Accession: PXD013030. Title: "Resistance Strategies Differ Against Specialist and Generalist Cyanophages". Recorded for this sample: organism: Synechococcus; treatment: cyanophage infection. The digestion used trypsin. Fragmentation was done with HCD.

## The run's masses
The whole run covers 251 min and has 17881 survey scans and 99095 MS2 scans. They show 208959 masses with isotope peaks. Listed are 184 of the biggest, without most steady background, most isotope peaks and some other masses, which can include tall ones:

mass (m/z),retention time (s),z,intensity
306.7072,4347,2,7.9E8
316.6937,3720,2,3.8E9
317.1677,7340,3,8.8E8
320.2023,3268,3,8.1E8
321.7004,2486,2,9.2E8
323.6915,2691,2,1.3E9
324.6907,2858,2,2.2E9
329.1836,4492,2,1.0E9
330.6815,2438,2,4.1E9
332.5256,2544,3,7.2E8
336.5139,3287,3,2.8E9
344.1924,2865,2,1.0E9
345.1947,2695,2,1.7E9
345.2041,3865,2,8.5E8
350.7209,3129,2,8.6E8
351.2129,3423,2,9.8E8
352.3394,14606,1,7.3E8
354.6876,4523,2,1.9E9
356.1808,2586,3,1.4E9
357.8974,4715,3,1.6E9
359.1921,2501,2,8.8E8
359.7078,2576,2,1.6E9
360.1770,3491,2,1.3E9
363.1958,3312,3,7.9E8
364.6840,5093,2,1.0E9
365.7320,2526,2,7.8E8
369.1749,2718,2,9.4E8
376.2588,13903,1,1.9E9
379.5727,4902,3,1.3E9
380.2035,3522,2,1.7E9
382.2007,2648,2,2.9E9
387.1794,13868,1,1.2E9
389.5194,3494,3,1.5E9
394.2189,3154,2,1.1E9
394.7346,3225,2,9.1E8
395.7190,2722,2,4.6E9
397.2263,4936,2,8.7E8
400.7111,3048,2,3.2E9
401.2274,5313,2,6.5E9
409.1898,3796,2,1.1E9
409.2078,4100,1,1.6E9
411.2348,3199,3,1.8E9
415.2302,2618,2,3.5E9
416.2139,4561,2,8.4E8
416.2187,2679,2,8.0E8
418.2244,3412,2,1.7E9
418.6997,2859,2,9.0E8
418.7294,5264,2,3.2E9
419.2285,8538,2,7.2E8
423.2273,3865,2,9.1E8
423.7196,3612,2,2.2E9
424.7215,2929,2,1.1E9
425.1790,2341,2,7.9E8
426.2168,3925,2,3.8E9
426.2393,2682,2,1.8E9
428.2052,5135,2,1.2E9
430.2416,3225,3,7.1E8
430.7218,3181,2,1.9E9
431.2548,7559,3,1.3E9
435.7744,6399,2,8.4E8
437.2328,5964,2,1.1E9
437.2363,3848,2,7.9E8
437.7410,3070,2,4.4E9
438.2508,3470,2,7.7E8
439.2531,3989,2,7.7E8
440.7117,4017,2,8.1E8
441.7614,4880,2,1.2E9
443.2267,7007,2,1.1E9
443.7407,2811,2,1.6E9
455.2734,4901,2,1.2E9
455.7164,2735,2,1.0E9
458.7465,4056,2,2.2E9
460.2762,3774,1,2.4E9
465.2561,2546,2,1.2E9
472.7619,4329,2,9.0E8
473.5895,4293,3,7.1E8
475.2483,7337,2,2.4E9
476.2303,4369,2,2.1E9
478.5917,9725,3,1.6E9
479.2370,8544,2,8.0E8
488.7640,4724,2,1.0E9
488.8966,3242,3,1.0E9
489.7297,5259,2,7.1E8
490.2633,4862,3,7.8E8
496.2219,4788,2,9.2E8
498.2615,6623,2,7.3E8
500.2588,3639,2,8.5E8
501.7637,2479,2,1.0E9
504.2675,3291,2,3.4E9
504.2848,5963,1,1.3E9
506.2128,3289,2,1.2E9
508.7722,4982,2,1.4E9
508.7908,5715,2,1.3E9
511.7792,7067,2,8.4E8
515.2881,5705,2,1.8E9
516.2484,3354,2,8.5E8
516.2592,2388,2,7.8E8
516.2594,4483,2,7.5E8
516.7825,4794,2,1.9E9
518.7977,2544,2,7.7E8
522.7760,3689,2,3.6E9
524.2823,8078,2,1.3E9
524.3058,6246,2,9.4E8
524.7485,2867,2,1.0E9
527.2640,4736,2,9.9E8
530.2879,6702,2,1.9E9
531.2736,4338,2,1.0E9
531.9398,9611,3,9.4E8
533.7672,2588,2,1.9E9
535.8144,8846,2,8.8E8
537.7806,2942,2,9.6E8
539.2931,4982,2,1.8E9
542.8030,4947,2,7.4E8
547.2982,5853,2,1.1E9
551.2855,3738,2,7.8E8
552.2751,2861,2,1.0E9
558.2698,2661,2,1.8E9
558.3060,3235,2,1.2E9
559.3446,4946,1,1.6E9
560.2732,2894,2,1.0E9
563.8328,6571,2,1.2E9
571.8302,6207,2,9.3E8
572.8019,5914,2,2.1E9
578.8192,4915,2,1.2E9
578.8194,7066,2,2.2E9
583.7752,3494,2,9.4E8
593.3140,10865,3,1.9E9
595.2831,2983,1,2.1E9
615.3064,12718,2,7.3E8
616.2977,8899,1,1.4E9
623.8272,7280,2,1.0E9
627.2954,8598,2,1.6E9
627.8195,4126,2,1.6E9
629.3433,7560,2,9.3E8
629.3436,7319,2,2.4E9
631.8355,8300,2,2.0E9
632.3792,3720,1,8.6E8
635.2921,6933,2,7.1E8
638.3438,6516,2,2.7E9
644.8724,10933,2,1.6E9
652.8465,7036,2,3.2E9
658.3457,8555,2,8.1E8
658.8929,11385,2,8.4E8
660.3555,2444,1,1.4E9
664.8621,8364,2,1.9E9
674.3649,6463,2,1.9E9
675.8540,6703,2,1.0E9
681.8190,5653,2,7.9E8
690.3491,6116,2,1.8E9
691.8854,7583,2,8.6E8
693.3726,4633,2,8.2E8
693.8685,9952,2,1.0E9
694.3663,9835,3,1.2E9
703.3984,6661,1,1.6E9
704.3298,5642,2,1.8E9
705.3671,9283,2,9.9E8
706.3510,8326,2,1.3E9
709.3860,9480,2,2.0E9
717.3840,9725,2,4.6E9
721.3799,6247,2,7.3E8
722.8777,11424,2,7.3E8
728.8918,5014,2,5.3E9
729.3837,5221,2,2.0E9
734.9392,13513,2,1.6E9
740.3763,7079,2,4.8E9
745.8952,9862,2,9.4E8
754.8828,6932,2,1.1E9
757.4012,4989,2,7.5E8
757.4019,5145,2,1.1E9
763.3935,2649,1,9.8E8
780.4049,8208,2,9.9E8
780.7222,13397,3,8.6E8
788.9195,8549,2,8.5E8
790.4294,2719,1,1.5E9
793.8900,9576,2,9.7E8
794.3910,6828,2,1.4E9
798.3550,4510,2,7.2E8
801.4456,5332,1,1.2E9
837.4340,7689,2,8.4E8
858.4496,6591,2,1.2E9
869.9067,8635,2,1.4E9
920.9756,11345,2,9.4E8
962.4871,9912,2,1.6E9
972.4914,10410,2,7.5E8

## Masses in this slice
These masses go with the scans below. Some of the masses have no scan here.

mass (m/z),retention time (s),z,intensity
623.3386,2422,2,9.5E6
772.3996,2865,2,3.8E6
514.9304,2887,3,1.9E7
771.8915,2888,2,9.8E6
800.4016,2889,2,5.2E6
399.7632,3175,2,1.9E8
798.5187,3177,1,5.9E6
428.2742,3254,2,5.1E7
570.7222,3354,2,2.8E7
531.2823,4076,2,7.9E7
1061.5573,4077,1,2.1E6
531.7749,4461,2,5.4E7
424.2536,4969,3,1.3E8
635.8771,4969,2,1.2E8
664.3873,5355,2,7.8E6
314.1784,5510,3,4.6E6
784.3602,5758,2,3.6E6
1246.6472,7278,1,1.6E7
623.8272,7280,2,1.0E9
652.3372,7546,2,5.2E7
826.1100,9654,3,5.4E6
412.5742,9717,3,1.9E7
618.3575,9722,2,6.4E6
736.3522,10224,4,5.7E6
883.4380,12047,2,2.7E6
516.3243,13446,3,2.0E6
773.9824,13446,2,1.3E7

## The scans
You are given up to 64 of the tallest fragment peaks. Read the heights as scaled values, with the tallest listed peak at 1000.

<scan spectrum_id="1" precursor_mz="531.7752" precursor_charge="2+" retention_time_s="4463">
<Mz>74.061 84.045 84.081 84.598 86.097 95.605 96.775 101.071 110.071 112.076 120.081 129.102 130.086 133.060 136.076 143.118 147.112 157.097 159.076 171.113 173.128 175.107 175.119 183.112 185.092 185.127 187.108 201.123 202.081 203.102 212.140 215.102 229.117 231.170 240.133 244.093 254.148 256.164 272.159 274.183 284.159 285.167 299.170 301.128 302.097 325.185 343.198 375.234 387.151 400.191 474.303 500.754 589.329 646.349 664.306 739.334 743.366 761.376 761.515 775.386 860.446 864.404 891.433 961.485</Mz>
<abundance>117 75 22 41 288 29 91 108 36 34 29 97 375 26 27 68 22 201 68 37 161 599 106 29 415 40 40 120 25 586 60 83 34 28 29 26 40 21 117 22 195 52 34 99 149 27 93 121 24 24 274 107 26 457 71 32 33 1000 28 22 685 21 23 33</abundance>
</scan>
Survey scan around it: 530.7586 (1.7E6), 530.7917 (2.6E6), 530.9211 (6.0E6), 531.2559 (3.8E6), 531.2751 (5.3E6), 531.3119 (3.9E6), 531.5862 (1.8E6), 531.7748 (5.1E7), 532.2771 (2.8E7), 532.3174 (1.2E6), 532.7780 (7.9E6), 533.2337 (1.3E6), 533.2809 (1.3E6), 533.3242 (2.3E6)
Ions assigned: y1 +R 175.119; y3 +TV 375.234; y4 +V 474.303; y5 +D 589.329; y6 +G 646.349; y7 +N[Deamidated] 761.376; y8 +V 860.446; y9 +T 961.485; b2 +TT 203.102; y7-H2O 743.366; b2-H2O 185.092; b3-H2O 284.159; a1 74.061; a2 175.107; int(TV-CO) 173.128; int(TV-H2O) 183.112; int(VN[Deamidated]-CO) 187.108; int(TV) 201.123; int(VN[Deamidated]) 215.102; int(VN[Deamidated]GD) 387.151
Possible peptides: {"TTVN[Deamidated]GDVTVR": "confident"}

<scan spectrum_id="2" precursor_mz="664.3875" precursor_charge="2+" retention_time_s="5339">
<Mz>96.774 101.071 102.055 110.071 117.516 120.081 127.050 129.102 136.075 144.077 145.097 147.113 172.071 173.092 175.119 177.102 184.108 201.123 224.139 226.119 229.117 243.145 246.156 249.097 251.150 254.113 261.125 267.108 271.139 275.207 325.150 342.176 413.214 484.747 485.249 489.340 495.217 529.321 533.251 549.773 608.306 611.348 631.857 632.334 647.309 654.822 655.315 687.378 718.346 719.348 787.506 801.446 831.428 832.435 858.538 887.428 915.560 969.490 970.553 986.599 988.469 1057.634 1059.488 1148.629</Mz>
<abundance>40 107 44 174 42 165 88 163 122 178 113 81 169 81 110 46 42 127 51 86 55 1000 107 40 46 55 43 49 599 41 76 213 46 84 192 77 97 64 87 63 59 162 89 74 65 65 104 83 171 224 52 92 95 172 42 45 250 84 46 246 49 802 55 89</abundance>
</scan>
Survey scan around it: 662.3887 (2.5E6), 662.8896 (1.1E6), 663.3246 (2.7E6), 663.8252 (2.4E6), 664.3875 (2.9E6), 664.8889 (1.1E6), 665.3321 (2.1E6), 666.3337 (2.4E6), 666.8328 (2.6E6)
Ions assigned: y1 +K 147.113; y2 +K 275.207; y4 +TL 489.340; y7 +NAI 787.506; y8 +A 858.538; y9 +G 915.560; y10 +A 986.599; y11 +A 1057.634; y11^2 529.321; b1 +[Carbamidomethyl]-N 172.071; b2 +V 271.139; b3 +A 342.176; b4 +A 413.214; b7 +GAN 655.315; y1-H2O 129.102; b2-NH3 254.113; b3-NH3 325.150; a1 144.077; a2 243.145
Possible peptides: {"[Carbamidomethyl]-NVAAGANAITLKK": "likely"}

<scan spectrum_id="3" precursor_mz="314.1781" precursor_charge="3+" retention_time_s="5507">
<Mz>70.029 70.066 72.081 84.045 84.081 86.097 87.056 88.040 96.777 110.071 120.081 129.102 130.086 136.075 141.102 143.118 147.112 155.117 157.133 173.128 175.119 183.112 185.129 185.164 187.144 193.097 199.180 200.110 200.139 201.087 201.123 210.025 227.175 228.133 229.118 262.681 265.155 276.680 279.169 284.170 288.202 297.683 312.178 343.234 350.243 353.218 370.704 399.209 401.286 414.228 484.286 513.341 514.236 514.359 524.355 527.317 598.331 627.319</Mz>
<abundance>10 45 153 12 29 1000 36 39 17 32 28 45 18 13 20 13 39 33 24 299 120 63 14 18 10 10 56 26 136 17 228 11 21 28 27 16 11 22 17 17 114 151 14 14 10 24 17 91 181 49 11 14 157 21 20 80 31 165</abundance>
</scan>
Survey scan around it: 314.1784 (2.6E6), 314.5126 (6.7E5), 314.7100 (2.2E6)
Ions assigned: y1 +R 175.119; y2 +H 312.178; y3 +S 399.209; y3^2 200.110; y4 +D 514.236; y5 +L 627.319; y6^2 +L 370.704; b2 +LS 201.123; b2-H2O 183.112; a2 173.128; int(LL-CO) 199.180; int(LL) 227.175; int(LD) 229.118; Imm-L/I 86.097; Imm-D 88.040; Imm-H 110.071
Possible peptides: {"LSLLDSHR": "confident"}

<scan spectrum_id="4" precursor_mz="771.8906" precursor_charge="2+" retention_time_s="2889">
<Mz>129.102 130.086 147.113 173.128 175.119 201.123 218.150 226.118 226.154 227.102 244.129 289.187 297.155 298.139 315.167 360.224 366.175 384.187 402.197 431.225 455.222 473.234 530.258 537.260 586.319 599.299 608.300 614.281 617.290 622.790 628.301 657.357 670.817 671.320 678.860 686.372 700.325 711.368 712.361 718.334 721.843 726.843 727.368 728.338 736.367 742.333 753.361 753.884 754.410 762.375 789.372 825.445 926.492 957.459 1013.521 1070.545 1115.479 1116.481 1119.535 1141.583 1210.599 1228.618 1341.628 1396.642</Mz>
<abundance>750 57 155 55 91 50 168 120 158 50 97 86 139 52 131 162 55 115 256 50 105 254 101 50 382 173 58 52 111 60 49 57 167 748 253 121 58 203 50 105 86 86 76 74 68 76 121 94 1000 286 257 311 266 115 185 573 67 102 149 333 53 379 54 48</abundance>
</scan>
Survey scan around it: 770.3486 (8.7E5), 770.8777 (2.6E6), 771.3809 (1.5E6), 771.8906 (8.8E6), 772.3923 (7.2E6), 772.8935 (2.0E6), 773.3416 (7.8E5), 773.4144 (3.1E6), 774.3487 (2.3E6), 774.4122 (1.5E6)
Ions assigned: y1 +K 147.113; y2 +A 218.150; y3 +A 289.187; y4 +A 360.224; y6 +PE 586.319; y7 +A 657.357; y8 +P 754.410; y9 +A 825.445; y10 +T 926.492; y11 +S 1013.521; y12 +G 1070.545; y13 +A 1141.583; y14 +S 1228.618; y15^2 +K 678.860; y16^2 +D 736.367; b3 +ADK 315.167; b4 +S 402.197; b5 +A 473.234; b6 +G 530.258; b7 +S 617.290; b8 +T 718.334; b9 +A 789.372; b11 +PA 957.459; y1-H2O 129.102; y1-NH3 130.086; y2-NH3 201.123; y14-H2O 1210.599; y16-H2O^2 727.368; b3-H2O 297.155; b3-NH3 298.139; b4-H2O 384.187; b5-H2O 455.222; b8-H2O 700.325; int(PE) 227.102; int(DK) 244.129
Possible peptides: {"ADKSAGSTAPAPEAAAK": "confident"}

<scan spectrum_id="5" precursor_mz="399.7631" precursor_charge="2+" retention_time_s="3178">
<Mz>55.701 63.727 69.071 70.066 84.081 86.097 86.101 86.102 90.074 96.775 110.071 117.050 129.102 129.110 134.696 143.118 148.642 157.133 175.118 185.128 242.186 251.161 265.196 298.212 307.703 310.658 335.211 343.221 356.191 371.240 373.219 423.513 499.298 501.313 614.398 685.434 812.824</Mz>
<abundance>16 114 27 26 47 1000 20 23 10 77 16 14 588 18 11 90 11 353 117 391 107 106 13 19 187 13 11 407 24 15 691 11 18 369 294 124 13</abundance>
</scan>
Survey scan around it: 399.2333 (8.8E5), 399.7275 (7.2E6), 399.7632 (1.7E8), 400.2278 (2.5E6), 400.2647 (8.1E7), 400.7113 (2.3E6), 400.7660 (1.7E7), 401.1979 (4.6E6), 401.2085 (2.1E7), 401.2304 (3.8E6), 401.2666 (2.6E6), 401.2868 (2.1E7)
Ions assigned: y1 +R 175.118; y3 +PT 373.219; y4 +K 501.313; y4^2 251.161; y5 +I 614.398; y5^2 307.703; y6 +A 685.434; y6^2 343.221; b2 +IA 185.128; b3 +I 298.212; y3-NH3 356.191; a2 157.133; int(IK) 242.186; Imm-P 70.066; Imm-K-NH3 84.081; Imm-L/I 86.097
Possible peptides: {"IAIKPTR": "probable"}

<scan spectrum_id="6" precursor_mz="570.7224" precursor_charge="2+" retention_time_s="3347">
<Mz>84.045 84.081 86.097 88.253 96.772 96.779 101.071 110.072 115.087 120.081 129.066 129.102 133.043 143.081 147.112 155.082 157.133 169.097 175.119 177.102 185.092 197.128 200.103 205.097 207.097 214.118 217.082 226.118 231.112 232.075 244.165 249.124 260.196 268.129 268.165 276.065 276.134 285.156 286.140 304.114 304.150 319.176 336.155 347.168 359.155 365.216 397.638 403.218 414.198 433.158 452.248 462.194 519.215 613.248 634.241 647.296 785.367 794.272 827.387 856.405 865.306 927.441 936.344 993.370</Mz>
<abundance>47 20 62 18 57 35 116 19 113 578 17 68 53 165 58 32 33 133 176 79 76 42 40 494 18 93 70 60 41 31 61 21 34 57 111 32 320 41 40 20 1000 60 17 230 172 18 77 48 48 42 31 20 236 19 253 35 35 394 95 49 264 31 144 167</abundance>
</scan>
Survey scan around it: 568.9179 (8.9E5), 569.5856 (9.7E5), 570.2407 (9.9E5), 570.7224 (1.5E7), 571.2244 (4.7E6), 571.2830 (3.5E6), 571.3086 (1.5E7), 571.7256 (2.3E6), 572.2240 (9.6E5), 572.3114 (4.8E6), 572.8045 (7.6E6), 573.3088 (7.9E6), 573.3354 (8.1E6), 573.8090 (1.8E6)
Ions assigned: y1 +R 175.119; y4 +DGD 462.194; y5 +G 519.215; y6 +D 634.241; y7^2 +C[Carbamidomethyl] 397.638; y8 +A 865.306; y8^2 433.158; y9 +A 936.344; y10 +G 993.370; b2 +FG 205.097; b3 +A 276.134; b4 +A 347.168; b8 794.272; a2 177.102; a4 319.176; int(GA-CO) 101.071; int(AA-CO) 115.087; int(GA) 129.066; int(AA) 143.081; int(GAA) 200.103; int(AC[Carbamidomethyl]) 232.075; int(C[Carbamidomethyl]D) 276.065; Imm-F 120.081; Imm-C(cam) 133.043
Possible peptides: {"FGAAC[Carbamidomethyl]DGDGDR": "confident"}

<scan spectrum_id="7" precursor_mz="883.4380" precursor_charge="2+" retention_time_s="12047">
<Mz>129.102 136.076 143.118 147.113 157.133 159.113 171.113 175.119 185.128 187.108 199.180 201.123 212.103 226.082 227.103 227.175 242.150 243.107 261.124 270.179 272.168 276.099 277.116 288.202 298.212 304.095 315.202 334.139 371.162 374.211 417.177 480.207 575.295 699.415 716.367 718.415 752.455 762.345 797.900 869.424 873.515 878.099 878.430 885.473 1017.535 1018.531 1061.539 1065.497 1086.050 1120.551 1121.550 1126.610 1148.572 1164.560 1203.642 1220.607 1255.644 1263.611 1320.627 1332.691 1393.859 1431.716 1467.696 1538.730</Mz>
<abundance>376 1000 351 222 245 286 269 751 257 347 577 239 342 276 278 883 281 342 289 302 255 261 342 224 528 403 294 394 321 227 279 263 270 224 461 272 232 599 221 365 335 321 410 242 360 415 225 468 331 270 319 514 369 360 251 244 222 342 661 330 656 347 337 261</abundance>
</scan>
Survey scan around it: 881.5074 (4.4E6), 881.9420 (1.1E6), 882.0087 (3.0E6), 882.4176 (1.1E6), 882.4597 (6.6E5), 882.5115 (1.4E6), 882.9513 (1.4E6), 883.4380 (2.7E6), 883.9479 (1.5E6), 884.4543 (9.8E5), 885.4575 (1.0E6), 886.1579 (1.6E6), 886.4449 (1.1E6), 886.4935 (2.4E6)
Ions assigned: nothing assigned
Possible peptides: none found

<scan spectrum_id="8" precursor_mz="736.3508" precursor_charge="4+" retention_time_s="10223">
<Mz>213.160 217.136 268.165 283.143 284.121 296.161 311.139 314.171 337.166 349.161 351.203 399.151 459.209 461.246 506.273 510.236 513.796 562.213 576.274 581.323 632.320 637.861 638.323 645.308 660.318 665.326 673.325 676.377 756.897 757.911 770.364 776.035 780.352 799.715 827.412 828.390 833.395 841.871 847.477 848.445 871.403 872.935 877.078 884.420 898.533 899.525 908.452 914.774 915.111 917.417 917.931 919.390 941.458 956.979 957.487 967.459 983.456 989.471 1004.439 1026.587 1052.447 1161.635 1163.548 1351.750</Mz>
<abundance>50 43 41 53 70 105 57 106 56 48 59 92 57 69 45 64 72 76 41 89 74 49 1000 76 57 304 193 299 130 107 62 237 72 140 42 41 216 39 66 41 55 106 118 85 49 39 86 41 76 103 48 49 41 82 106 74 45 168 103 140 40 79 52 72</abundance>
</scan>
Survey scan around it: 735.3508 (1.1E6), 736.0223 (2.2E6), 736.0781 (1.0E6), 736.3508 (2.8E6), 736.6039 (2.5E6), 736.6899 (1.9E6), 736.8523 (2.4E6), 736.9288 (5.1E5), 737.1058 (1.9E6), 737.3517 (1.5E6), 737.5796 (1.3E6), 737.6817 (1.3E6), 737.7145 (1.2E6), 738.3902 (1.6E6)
Ions assigned: y6 665.326; y7 +D 780.352; y8 +H 917.417; y8^2 459.209; y9 +S 1004.439; y12^2 +TTL 660.318; y17^2 989.471; y20^2 +PNH 1163.548; y20^3 776.035; y21^3 +A 799.715; y22^3 +T 833.395; y23^3 +M 877.078; y24^3 +L 914.774; b3 +EAL 314.171; b8 828.390; b3-H2O 296.161; int(PNH) 349.161; y24^3+i 915.111
Possible peptides: {"EALMTAPNHPWVFETTLSHDPGSNYK": "probable"}

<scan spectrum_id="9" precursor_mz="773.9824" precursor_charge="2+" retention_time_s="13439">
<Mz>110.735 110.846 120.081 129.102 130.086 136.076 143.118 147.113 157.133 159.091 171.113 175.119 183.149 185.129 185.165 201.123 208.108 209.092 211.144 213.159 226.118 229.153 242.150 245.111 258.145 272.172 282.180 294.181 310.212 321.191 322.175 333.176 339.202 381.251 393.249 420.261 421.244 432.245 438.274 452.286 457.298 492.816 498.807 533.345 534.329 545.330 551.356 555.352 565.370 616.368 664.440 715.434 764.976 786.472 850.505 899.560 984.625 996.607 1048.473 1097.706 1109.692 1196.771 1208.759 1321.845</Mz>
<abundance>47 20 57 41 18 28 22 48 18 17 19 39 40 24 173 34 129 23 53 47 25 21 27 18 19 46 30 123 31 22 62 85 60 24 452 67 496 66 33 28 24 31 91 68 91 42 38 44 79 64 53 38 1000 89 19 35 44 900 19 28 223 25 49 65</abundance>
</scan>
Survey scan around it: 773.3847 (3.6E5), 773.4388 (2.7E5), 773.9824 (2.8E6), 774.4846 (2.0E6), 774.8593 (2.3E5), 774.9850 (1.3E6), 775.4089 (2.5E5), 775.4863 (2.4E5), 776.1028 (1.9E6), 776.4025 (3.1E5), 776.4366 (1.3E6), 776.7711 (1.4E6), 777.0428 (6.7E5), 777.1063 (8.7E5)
Ions assigned: y1 +K 147.113; y3 +GE 333.176; y4 +V 432.245; y5 +L 545.330; y6 +A 616.368; y7 +V 715.434; y8 +A 786.472; y9 +I 899.560; y10 +P 996.607; y10^2 498.807; y11 +L 1109.692; y11^2 555.352; y12 +V 1208.759; y13 +L 1321.845; b2 +QP 226.118; b3 +L 339.202; b4 +V 438.274; b5 +L 551.356; y1-H2O 129.102; y1-NH3 130.086; y2-H2O 258.145; b2-H2O 208.108; b2-NH3 209.092; b3-H2O 321.191; b3-NH3 322.175; b4-H2O 420.261; b4-NH3 421.244; b5-H2O 533.345; b5-NH3 534.329; b10-H2O 984.625; b11-H2O 1097.706; b12-H2O 1196.771; parent-H2O^2 764.976; int(AV-CO) 143.118; int(IA-CO) 157.133; int(AV) 171.113; int(PL-CO) 183.149; int(IA) 185.129; int(LV-CO) 185.165; int(PL) 211.144; int(LV) 213.159; int(AVA) 242.150; int(PIA) 282.180; int(PLV) 310.212; int(PIAV) 381.251; int(PIAVA) 452.286; int(PIAVAL) 565.370
Possible peptides: {"QPLVLPIAVALVGEK": "confident"}

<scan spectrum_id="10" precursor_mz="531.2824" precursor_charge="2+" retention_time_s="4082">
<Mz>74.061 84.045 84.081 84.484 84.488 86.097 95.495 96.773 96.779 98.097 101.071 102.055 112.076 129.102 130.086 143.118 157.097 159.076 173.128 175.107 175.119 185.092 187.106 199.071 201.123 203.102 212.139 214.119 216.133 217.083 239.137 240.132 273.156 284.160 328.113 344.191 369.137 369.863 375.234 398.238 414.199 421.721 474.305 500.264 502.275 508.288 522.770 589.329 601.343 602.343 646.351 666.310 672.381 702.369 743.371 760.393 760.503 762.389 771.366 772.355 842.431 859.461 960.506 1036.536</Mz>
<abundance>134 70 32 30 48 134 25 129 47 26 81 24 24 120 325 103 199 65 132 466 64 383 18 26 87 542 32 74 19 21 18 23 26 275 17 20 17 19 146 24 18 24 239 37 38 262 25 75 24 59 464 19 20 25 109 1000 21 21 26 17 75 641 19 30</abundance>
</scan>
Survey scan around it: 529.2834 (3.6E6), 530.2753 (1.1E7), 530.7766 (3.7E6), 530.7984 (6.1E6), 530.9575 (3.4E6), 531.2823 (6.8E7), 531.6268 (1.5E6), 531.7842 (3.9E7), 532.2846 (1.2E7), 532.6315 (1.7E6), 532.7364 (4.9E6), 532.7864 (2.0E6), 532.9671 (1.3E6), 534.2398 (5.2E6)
Against scan 1, this peptide measures about 0.99 Da lighter. Shared peaks include scan 1's b2, y1, y3, y4, y5 and y6. Moved by the same mass: that scan's y7 to 760.393, y8 to 859.461, y9 to 960.506.
Ions assigned: y1 +R 175.119; y3 +TV 375.234; y4 +V 474.305; y5 +D 589.329; y6 +G 646.351; y7 +N 760.393; y8 +V 859.461; y9 +T 960.506; b2 +TT 203.102; y7-NH3 743.371; y8-NH3 842.431; y8-NH3^2 421.721; b2-H2O 185.092; b3-H2O 284.160; a1 74.061; a2 175.107; parent-NH3^2 522.770; int(TV-CO) 173.128; int(TV) 201.123; int(VN) 214.119
Possible peptides: {"TTVNGDVTVR": "confident"}

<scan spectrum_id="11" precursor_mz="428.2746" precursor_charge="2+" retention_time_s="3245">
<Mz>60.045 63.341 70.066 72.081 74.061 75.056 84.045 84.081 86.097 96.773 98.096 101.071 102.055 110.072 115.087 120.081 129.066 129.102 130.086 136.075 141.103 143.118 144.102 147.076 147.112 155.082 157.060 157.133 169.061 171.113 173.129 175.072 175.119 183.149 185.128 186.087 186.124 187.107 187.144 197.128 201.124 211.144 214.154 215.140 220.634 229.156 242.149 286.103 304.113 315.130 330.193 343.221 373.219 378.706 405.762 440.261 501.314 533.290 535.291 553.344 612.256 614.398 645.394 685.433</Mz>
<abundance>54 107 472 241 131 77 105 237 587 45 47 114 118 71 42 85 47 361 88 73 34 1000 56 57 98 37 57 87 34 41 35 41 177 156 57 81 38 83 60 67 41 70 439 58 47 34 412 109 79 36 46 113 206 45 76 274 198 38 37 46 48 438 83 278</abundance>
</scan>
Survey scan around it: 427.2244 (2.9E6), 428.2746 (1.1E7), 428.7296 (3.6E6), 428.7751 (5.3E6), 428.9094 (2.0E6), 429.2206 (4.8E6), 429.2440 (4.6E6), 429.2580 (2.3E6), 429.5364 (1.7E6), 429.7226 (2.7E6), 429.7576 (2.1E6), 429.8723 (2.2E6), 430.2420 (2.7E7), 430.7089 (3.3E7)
Compared with scan 5, this peptide measures about 57.02 Da heavier. Shared peaks include scan 5's y1, y3, y4, y5, y6 and y6^2. Moved by the same mass: that scan's b2 to 242.149.
Ions assigned: y1 +R 175.119; y3 +PT 373.219; y4 +K 501.314; y5 +I 614.398; y6 +A 685.433; y6^2 343.221; b1 +[Carbamidomethyl]-I 171.113; b2 +A 242.149; a1 143.118; a2 214.154; int(AI-CO) 157.133; int(AI) 185.128; Imm-P 70.066; Imm-T 74.061; Imm-K-NH3 84.081; Imm-L/I 86.097
Possible peptides: {"[Carbamidomethyl]-IAIKPTR": "likely"}

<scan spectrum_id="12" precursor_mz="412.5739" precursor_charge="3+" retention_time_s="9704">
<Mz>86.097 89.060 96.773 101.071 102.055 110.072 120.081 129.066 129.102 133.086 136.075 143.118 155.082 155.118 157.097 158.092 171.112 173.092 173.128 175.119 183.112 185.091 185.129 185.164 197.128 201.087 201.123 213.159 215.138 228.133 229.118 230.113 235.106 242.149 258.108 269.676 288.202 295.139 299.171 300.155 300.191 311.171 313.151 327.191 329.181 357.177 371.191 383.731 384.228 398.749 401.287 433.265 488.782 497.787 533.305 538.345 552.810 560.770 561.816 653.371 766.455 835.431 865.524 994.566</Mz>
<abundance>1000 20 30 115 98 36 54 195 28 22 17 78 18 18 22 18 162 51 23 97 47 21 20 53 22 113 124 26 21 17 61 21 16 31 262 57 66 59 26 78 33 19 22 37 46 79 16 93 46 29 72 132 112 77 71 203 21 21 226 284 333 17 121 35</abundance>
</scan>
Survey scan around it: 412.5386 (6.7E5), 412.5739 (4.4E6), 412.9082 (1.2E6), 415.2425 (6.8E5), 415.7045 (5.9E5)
Ions assigned: y1 +R 175.119; y2 +L 288.202; y3 +L 401.287; y4 +H 538.345; y4^2 269.676; y5 +D 653.371; y5^2 327.191; y6 +I 766.455; y6^2 383.731; y7 +V 865.524; y7^2 433.265; y8 +E 994.566; y8^2 497.787; y9^2 +A 533.305; y10^2 +G 561.816; b2 +LG 171.112; b3 +A 242.149; b4 +E 371.191; b8 835.431; y1-NH3 158.092; y8-H2O^2 488.782; y10-H2O^2 552.810; a2 143.118; int(GA-CO) 101.071; int(GA) 129.066; int(AE-CO) 173.092; int(VI-CO) 185.164; int(AE) 201.087; int(EV-CO) 201.123; int(VI) 213.159; int(EV) 229.118; int(GAE) 258.108; int(AEV) 300.155; int(GAEV) 357.177; Imm-L/I 86.097; Imm-E 102.055; Imm-H 110.072
Possible peptides: {"LGAEVIDHLLR": "confident"}

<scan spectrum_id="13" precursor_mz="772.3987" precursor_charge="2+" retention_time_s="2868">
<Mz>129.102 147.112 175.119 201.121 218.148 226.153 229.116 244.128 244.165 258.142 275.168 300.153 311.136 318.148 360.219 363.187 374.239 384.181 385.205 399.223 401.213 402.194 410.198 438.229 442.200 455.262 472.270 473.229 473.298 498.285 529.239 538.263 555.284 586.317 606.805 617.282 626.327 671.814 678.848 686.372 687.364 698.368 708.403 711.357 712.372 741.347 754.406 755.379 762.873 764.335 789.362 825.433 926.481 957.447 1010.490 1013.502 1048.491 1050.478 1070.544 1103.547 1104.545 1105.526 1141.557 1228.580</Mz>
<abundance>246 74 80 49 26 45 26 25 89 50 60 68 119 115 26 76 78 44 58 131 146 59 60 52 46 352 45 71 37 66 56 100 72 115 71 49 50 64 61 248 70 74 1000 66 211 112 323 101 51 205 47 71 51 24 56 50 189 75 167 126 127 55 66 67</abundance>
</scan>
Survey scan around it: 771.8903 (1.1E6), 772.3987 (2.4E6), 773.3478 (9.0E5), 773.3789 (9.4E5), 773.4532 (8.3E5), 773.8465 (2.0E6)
Ions assigned: y1 +K 147.112; y2 +A 218.148; y4 +AA 360.219; y6 +PE 586.317; y8 +PA 754.406; y9 +A 825.433; y10 +T 926.481; y11 +S 1013.502; y12 +G 1070.544; y13 +A 1141.557; y14 +S 1228.580; y15^2 +K 678.848; b4 402.194; b5 +A 473.229; b7 +GS 617.282; b9 +TA 789.362; b11 +PA 957.447; y1-H2O 129.102; y2-NH3 201.121; b4-H2O 384.181; parent-H2O^2 762.873
Possible peptides: {"ADKSAGSTAPAPEAAAK with an M+1 precursor": "probable"}

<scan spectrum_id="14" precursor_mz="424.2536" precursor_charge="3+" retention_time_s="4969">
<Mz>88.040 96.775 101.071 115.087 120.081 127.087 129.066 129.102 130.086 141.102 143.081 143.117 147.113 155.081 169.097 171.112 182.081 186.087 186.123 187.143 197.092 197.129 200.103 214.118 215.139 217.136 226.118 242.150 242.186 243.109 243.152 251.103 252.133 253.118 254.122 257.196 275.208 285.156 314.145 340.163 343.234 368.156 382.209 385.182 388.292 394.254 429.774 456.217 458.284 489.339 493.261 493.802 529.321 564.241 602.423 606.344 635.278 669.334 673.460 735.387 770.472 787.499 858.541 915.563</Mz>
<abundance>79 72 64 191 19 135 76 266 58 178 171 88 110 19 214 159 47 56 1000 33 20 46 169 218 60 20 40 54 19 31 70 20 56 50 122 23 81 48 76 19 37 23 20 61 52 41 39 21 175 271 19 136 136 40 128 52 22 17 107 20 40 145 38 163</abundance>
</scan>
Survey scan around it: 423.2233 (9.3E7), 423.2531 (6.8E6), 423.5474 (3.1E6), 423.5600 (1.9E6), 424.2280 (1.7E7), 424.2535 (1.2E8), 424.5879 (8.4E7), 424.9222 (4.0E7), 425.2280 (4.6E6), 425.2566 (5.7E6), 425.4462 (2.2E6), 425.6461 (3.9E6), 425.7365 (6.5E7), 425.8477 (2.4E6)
Ions assigned: y1 +K 147.113; y2 +K 275.208; y3 +L 388.292; y4 +T 489.339; y5 +I 602.423; y6 +A 673.460; y7 +N 787.499; y7^2 394.254; y8 +A 858.541; y8^2 429.774; y9 +G 915.563; y9^2 458.284; y10^2 +A 493.802; y11^2 +A 529.321; b2 +NV 214.118; b3 +A 285.156; b8 669.334; y1-H2O 129.102; y1-NH3 130.086; y2-H2O 257.196; y7-NH3 770.472; b2-NH3 197.092; a2 186.123; int(AG-CO) 101.071; int(AA-CO) 115.087; int(AG) 129.066; int(AA) 143.081; int(VA-CO) 143.117; int(VA) 171.112; int(AN) 186.087; int(IT-CO) 187.143; int(IT-H2O) 197.129; int(AAG) 200.103; int(IT) 215.139; int(VAA) 242.150; int(LK) 242.186; int(GAN) 243.109; int(AGAN) 314.145; int(TLK) 343.234
Possible peptides: {"NVAAGANAITLKK": "confident"}

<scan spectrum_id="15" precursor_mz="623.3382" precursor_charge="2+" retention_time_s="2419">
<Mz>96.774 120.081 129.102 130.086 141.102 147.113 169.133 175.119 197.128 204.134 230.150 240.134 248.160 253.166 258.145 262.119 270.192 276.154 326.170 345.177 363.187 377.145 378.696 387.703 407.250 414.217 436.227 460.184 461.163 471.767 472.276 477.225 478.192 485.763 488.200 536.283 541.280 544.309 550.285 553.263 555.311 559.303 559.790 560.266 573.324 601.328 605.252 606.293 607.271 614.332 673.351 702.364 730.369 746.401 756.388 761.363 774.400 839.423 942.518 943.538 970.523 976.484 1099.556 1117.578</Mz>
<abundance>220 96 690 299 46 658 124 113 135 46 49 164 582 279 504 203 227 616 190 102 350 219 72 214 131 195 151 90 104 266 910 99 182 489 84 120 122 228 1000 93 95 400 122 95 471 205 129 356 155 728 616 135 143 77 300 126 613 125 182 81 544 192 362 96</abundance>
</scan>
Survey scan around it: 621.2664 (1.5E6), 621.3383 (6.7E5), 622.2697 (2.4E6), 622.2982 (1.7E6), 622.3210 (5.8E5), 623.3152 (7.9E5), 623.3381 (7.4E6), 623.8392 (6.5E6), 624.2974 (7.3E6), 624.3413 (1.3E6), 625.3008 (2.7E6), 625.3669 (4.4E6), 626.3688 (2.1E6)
Ions assigned: y1 +K 147.113; y2 +E 276.154; y4 +PV 472.276; y5 +T 573.324; y6 +E 702.364; y7 +H 839.423; y8 +H 976.484; b2 +IR 270.192; b3 +H 407.250; b4 +H 544.309; b5 +E 673.351; b6 +T 774.400; b6^2 387.703; b7^2 +P 436.227; b8 +V 970.523; b8^2 485.763; b9 +E 1099.556; b9^2 550.285; y1-H2O 129.102; y1-NH3 130.086; y2-H2O 258.145; y5-H2O 555.311; b2-NH3 253.166; b6-H2O 756.388; b6-H2O^2 378.696; b9-H2O^2 541.280; a6 746.401; a8 942.518; parent-H2O^2 614.332; int(PV-CO) 169.133; int(PV) 197.128; int(PVE) 326.170; int(RHHE) 560.266
Possible peptides: {"IRHHETPVEK": "confident"}

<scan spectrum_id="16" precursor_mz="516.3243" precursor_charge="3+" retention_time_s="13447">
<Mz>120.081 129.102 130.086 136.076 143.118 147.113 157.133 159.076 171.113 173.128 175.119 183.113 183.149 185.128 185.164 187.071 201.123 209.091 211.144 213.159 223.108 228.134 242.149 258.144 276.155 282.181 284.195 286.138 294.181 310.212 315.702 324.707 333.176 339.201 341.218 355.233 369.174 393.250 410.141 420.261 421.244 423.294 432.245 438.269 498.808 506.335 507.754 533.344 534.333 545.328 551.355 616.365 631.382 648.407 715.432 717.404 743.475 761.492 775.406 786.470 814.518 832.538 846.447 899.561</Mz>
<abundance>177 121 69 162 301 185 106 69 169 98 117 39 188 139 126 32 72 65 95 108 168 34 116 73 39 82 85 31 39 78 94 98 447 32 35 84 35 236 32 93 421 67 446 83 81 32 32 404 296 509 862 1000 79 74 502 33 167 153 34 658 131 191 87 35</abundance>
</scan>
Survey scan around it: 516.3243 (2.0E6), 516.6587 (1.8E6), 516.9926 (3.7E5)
Same neutral mass as scan 9, in a different charge state and at about the same time. Shared peaks include that scan's y3, y4, y5, y6, y7, y8, y9 and y10^2.
Ions assigned: y1 +K 147.113; y2 +E 276.155; y3 +G 333.176; y4 +V 432.245; y5 +L 545.328; y6 +A 616.365; y7 +V 715.432; y8 +A 786.470; y9 +I 899.561; y10^2 +P 498.808; b3 +QPL 339.201; b4 +V 438.269; b5 +L 551.355; b6 +P 648.407; b7 +I 761.492; y1-H2O 129.102; y1-NH3 130.086; y2-H2O 258.144; b2-NH3 209.091; b4-H2O 420.261; b4-NH3 421.244; b5-H2O 533.344; b5-NH3 534.333; b6-NH3 631.382; b7-H2O 743.475; b8-H2O 814.518; int(AV-CO) 143.118; int(IA-CO) 157.133; int(GE-CO) 159.076; int(AV) 171.113; int(PL-CO) 183.149; int(IA) 185.128; int(LV-CO) 185.164; int(GE) 187.071; int(PL) 211.144; int(LV) 213.159; int(AVA) 242.149; int(PIA) 282.181; int(IAV) 284.195; int(VGE) 286.138; int(PLV) 310.212; int(ALVG) 341.218; int(IAVA) 355.233; int(PLVL) 423.294
Possible peptides: {"QPLVLPIAVALVGEK": "confident"}

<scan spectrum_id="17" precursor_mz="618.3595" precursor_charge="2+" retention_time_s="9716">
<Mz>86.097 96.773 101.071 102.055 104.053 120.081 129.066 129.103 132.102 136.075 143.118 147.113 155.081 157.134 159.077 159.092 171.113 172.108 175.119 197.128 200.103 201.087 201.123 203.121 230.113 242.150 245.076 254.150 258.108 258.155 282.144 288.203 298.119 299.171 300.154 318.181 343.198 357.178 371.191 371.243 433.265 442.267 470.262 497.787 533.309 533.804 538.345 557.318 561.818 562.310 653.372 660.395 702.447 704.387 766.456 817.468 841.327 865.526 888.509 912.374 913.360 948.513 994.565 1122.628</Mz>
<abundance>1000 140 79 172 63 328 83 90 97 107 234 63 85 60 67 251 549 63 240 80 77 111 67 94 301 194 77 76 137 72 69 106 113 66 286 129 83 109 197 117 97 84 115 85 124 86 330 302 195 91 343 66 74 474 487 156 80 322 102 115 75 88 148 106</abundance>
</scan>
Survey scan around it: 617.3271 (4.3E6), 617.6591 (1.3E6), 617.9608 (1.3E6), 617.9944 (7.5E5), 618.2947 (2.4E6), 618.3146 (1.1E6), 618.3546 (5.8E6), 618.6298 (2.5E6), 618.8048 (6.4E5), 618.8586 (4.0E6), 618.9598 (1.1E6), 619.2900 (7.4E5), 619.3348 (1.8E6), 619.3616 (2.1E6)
Same neutral mass as scan 12, at another charge and at about the same time. Recurring here: scan 12's y5, y6, y7, y7^2, y8, y8^2, y9^2 and y10^2.
Ions assigned: y1 +R 175.119; y2 +L 288.203; y4 +HL 538.345; y5 +D 653.372; y6 +I 766.456; y7 +V 865.526; y7^2 433.265; y8 +E 994.565; y8^2 497.787; y9^2 +A 533.309; y10 +G 1122.628; y10^2 561.818; b2 +LG 171.113; b3 +A 242.150; b4 +E 371.191; b5 +V 470.262; b9 948.513; y5-H2O^2 318.181; a2 143.118; a4 343.198; a5 442.267; int(GA-CO) 101.071; int(GA) 129.066; int(AE) 201.087; int(GAE) 258.108; int(AEV-H2O) 282.144; int(AEV) 300.154; int(GAEV) 357.178; Imm-L/I 86.097; Imm-E 102.055
Possible peptides: {"LGAEVIDHLLR": "confident"}

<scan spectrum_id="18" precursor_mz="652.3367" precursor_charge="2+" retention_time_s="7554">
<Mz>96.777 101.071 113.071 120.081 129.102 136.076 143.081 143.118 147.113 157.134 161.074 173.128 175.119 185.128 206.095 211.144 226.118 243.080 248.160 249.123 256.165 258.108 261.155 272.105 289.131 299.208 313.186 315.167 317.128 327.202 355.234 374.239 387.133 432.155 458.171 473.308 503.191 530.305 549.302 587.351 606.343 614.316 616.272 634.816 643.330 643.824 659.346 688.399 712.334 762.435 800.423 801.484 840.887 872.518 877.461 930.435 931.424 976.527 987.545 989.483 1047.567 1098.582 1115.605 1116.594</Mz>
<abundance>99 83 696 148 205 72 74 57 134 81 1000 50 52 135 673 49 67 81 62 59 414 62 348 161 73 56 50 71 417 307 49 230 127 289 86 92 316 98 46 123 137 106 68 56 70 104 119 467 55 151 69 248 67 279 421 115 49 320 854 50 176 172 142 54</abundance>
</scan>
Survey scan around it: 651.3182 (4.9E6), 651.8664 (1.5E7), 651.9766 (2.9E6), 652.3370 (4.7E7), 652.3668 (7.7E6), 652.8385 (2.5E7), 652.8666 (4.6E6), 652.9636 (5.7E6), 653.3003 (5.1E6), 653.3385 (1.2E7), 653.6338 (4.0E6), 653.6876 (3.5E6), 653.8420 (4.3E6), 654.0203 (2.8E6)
Ions assigned: y1 +K 147.113; y2 +N 261.155; y3 +I 374.239; y4 +V 473.308; y5 +N 587.351; y6 +T 688.399; y7 +I 801.484; y8 +A 872.518; y9 +D 987.545; y10 +Q 1115.605; b2 +[Carbamidomethyl]-MQ 317.128; b3 +D 432.155; b4 +A 503.191; b5 +I 616.272; b8 +TNV 930.435; y1-H2O 129.102; y10-NH3 1098.582; y10-H2O^2 549.302; a1 161.074; a2 289.131; parent-H2O^2 643.330; parent-NH3^2 643.824; int(AI-CO) 157.134; int(AI) 185.128; int(TNV) 315.167; int(NVI) 327.202; Imm-Q 101.071
Possible peptides: {"[Carbamidomethyl]-MQDAITNVINK": "likely", "M[Carbamidomethyl]QDAITNVINK": "unlikely"}
Positional isomers that this scan does not fully resolve.

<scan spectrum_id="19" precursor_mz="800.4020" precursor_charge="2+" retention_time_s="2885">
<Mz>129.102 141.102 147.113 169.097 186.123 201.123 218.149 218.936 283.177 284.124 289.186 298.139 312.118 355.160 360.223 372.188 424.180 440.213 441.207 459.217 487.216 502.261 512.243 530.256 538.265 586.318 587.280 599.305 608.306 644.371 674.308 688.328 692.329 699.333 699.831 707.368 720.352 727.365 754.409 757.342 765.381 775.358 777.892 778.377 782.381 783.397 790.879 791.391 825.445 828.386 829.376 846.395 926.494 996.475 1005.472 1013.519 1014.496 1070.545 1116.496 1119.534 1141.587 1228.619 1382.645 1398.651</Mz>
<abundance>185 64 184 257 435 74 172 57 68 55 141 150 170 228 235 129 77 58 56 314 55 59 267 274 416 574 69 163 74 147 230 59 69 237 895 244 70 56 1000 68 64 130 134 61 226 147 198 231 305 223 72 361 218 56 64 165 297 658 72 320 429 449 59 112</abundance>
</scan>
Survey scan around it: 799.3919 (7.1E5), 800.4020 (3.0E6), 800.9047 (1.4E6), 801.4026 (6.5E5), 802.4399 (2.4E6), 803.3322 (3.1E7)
Ions assigned: y1 +K 147.113; y2 +A 218.149; y3 +A 289.186; y4 +A 360.223; y6 +PE 586.318; y8 +PA 754.409; y9 +A 825.445; y10 +T 926.494; y11 +S 1013.519; y12 +G 1070.545; y13 +A 1141.587; y14 +S 1228.619; b3 +[Carbamidomethyl]-ADK 372.188; b4 +S 459.217; b5 +A 530.256; b6 +G 587.280; b7 +S 674.308; b8 +T 775.358; b9 +A 846.395; b15 1382.645; y1-H2O 129.102; y2-NH3 201.123; y16-H2O^2 727.365; b3-NH3 355.160; b4-H2O 441.207; b5-H2O 512.243; b8-H2O 757.342; b9-H2O 828.386; b9-NH3 829.376; b11-H2O 996.475; a5 502.261; parent-H2O^2 791.391; int(AP-CO) 141.102; int(AP) 169.097; int(APE) 298.139; int(PEAAA) 440.213
Possible peptides: {"[Carbamidomethyl]-ADKSAGSTAPAPEAAAK": "unlikely", "ADK[Carbamidomethyl]SAGSTAPAPEAAAK": "unlikely"}
Positional isomers that this scan does not fully resolve.

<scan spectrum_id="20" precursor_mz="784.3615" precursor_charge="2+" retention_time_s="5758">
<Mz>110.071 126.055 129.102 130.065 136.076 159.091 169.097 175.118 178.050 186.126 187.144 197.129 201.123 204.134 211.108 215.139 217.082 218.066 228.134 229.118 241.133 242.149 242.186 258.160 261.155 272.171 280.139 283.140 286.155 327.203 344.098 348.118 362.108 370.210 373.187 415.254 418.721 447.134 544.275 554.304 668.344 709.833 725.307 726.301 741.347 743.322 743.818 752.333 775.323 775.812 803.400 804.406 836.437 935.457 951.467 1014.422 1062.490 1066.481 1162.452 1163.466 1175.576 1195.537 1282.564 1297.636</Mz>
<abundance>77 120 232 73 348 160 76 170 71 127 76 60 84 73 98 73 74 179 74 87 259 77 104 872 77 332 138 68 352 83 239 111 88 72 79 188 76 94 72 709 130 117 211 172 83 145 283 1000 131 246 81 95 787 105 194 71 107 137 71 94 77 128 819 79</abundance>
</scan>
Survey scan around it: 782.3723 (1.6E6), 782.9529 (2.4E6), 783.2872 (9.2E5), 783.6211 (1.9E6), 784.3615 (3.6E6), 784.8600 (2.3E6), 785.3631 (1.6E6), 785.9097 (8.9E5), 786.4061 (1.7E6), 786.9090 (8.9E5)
Ions assigned: y1 +R 175.118; y2 +P 272.171; y5 +PGQ 554.304; y6 +N 668.344; y8 +PA 836.437; y8^2 418.721; y9 +D 951.467; y10 +D 1066.481; y11 +E 1195.537; y12 +S 1282.564; b2 +WV 286.155; b3 +S 373.187; b9 1014.422; a2 258.160; int(PA) 169.097; int(SE) 217.082; int(PAN) 283.140; int(SEDD) 447.134; Imm-W 159.091
Possible peptides: {"WVSEDDPANPGQPR": "confident"}

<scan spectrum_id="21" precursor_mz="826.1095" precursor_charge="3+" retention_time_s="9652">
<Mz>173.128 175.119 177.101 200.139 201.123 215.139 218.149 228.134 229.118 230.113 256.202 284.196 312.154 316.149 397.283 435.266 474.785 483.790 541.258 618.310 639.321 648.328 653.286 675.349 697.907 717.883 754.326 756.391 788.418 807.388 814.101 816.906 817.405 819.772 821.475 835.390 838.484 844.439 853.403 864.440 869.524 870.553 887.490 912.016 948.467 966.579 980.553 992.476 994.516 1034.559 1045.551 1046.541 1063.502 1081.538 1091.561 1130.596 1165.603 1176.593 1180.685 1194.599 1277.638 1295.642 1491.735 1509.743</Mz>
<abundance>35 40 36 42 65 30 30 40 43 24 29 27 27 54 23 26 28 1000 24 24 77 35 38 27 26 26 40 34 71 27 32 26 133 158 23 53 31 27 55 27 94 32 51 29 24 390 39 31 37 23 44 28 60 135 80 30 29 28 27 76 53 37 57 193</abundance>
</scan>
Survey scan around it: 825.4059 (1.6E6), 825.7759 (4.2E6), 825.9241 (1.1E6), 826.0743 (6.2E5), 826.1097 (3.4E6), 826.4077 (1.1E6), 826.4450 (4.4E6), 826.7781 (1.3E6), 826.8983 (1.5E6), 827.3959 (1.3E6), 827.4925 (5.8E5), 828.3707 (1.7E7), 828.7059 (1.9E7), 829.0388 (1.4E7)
Ions assigned: y2 +AK 218.149; y8 869.524; y8^2 435.266; y9 +P 966.579; y9^2 483.790; y11 +VD 1180.685; y13^2 +IT 697.907; y17^2 912.016; y18^2 +H 980.553; b6 653.286; b7 +T 754.326; b8 +V 853.403; b10 +ID 1081.538; b10^2 541.258; b11 +I 1194.599; b12 +T 1295.642; b12^2 648.328; b14 +VD 1509.743; y2-H2O 200.139; y2-NH3 201.123; y9-H2O^2 474.785; b8-H2O 835.390; b9-H2O 948.467; b10-H2O 1063.502; b11-H2O 1176.593; b12-H2O 1277.638; b12-H2O^2 639.321; b14-H2O 1491.735; parent-H2O^3 819.772; int(IT) 215.139; int(ID) 229.118; int(VDP) 312.154; int(TVD) 316.149
Possible peptides: {"ESGLEHTVIDITVDPPSRPTLAK with an M+1 precursor": "probable"}

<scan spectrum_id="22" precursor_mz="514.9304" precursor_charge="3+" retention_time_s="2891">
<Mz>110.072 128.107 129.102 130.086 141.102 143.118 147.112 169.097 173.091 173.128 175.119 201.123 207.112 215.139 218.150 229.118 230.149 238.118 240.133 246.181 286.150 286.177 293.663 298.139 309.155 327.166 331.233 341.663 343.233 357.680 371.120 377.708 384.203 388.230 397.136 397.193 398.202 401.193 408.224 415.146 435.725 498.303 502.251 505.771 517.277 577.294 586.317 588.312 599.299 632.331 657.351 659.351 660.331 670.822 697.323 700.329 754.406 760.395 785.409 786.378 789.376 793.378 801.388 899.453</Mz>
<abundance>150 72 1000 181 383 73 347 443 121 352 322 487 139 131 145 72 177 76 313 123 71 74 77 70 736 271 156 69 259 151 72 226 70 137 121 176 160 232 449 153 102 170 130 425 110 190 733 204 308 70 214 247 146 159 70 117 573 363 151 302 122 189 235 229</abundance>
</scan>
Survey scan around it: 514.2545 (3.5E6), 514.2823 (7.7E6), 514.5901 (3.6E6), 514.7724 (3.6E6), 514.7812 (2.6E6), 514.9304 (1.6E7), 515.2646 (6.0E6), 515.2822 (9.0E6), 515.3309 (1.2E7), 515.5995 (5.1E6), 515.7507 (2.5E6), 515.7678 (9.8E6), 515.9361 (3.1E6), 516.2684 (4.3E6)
The same neutral mass as scan 4, at another charge and at about the same time. Recurring here: scan 4's b9, y1, y2, y6, y7 and y8.
Ions assigned: y1 +K 147.112; y2 +A 218.150; y6 586.317; y6^2 293.663; y7 +A 657.351; y8 +P 754.406; y8^2 377.708; b9 789.376; y1-H2O 129.102; y1-NH3 130.086; y2-NH3 201.123; b3-NH3 298.139; b8-H2O 700.329; int(APA) 240.133
Possible peptides: {"ADKSAGSTAPAPEAAAK": "probable"}

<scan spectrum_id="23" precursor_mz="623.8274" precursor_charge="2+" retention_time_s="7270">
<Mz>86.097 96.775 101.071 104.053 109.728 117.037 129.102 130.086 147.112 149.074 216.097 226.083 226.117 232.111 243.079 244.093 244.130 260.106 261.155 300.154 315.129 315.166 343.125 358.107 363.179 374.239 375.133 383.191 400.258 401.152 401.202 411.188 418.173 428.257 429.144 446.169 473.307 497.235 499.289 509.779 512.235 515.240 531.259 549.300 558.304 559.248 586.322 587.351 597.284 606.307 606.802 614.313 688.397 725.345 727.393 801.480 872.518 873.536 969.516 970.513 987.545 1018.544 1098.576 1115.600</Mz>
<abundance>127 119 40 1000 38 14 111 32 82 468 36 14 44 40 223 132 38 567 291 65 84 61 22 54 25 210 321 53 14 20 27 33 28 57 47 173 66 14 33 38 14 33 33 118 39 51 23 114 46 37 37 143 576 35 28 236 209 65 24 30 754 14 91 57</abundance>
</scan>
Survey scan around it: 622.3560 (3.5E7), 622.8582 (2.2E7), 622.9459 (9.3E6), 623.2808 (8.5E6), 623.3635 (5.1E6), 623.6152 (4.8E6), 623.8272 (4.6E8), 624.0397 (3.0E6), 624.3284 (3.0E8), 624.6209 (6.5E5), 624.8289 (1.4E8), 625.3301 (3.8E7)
Ions assigned: y1 +K 147.112; y2 +N 261.155; y3 +I 374.239; y4 +V 473.307; y5 +N 587.351; y6 +T 688.397; y7 +I 801.480; y8 +A 872.518; y9 +D 987.545; y10 +Q 1115.600; y10^2 558.304; b2 +MQ 260.106; b3 +D 375.133; b4 +A 446.169; b5 +I 559.248; y1-H2O 129.102; y1-NH3 130.086; y2-NH3 244.130; y9-NH3 970.513; y10-NH3 1098.576; y10-H2O^2 549.300; b2-NH3 243.079; b3-NH3 358.107; b4-NH3 429.144; a2 232.111; a4 418.173; a5 531.259; int(TN) 216.097; int(QD) 244.093; int(DAI) 300.154; int(QDA) 315.129; int(TNV) 315.166; int(DAIT) 401.202; Imm-L/I 86.097; Imm-Q 101.071; Imm-M 104.053
Possible peptides: {"MQDAITNVINK": "confident"}

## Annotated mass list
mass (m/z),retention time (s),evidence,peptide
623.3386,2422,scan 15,IRHHETPVEK
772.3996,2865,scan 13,ADKSAGSTAPAPEAAAK with an M+1 precursor
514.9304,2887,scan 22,ADKSAGSTAPAPEAAAK
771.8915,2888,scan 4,ADKSAGSTAPAPEAAAK
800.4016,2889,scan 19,[Carbamidomethyl]-ADKSAGSTAPAPEAAAK (only a guess)
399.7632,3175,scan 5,IAIKPTR
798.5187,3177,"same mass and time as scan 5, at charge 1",IAIKPTR
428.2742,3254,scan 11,[Carbamidomethyl]-IAIKPTR (uncertain)
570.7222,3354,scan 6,FGAAC[Carbamidomethyl]DGDGDR
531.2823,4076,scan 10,TTVNGDVTVR
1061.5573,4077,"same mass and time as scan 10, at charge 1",TTVNGDVTVR
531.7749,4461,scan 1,TTVN[Deamidated]GDVTVR
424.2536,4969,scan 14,NVAAGANAITLKK
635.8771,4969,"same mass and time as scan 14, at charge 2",NVAAGANAITLKK
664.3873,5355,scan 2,[Carbamidomethyl]-NVAAGANAITLKK (uncertain)
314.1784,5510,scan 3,LSLLDSHR
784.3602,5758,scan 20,WVSEDDPANPGQPR
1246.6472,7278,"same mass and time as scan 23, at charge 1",MQDAITNVINK
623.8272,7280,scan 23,MQDAITNVINK
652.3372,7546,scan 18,[Carbamidomethyl]-MQDAITNVINK (site uncertain)
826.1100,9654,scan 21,ESGLEHTVIDITVDPPSRPTLAK with an M+1 precursor
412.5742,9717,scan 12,LGAEVIDHLLR
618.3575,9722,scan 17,LGAEVIDHLLR
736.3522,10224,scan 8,EALMTAPNHPWVFETTLSHDPGSNYK
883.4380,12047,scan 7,unassigned
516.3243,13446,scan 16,QPLVLPIAVALVGEK
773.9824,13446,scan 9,QPLVLPIAVALVGEK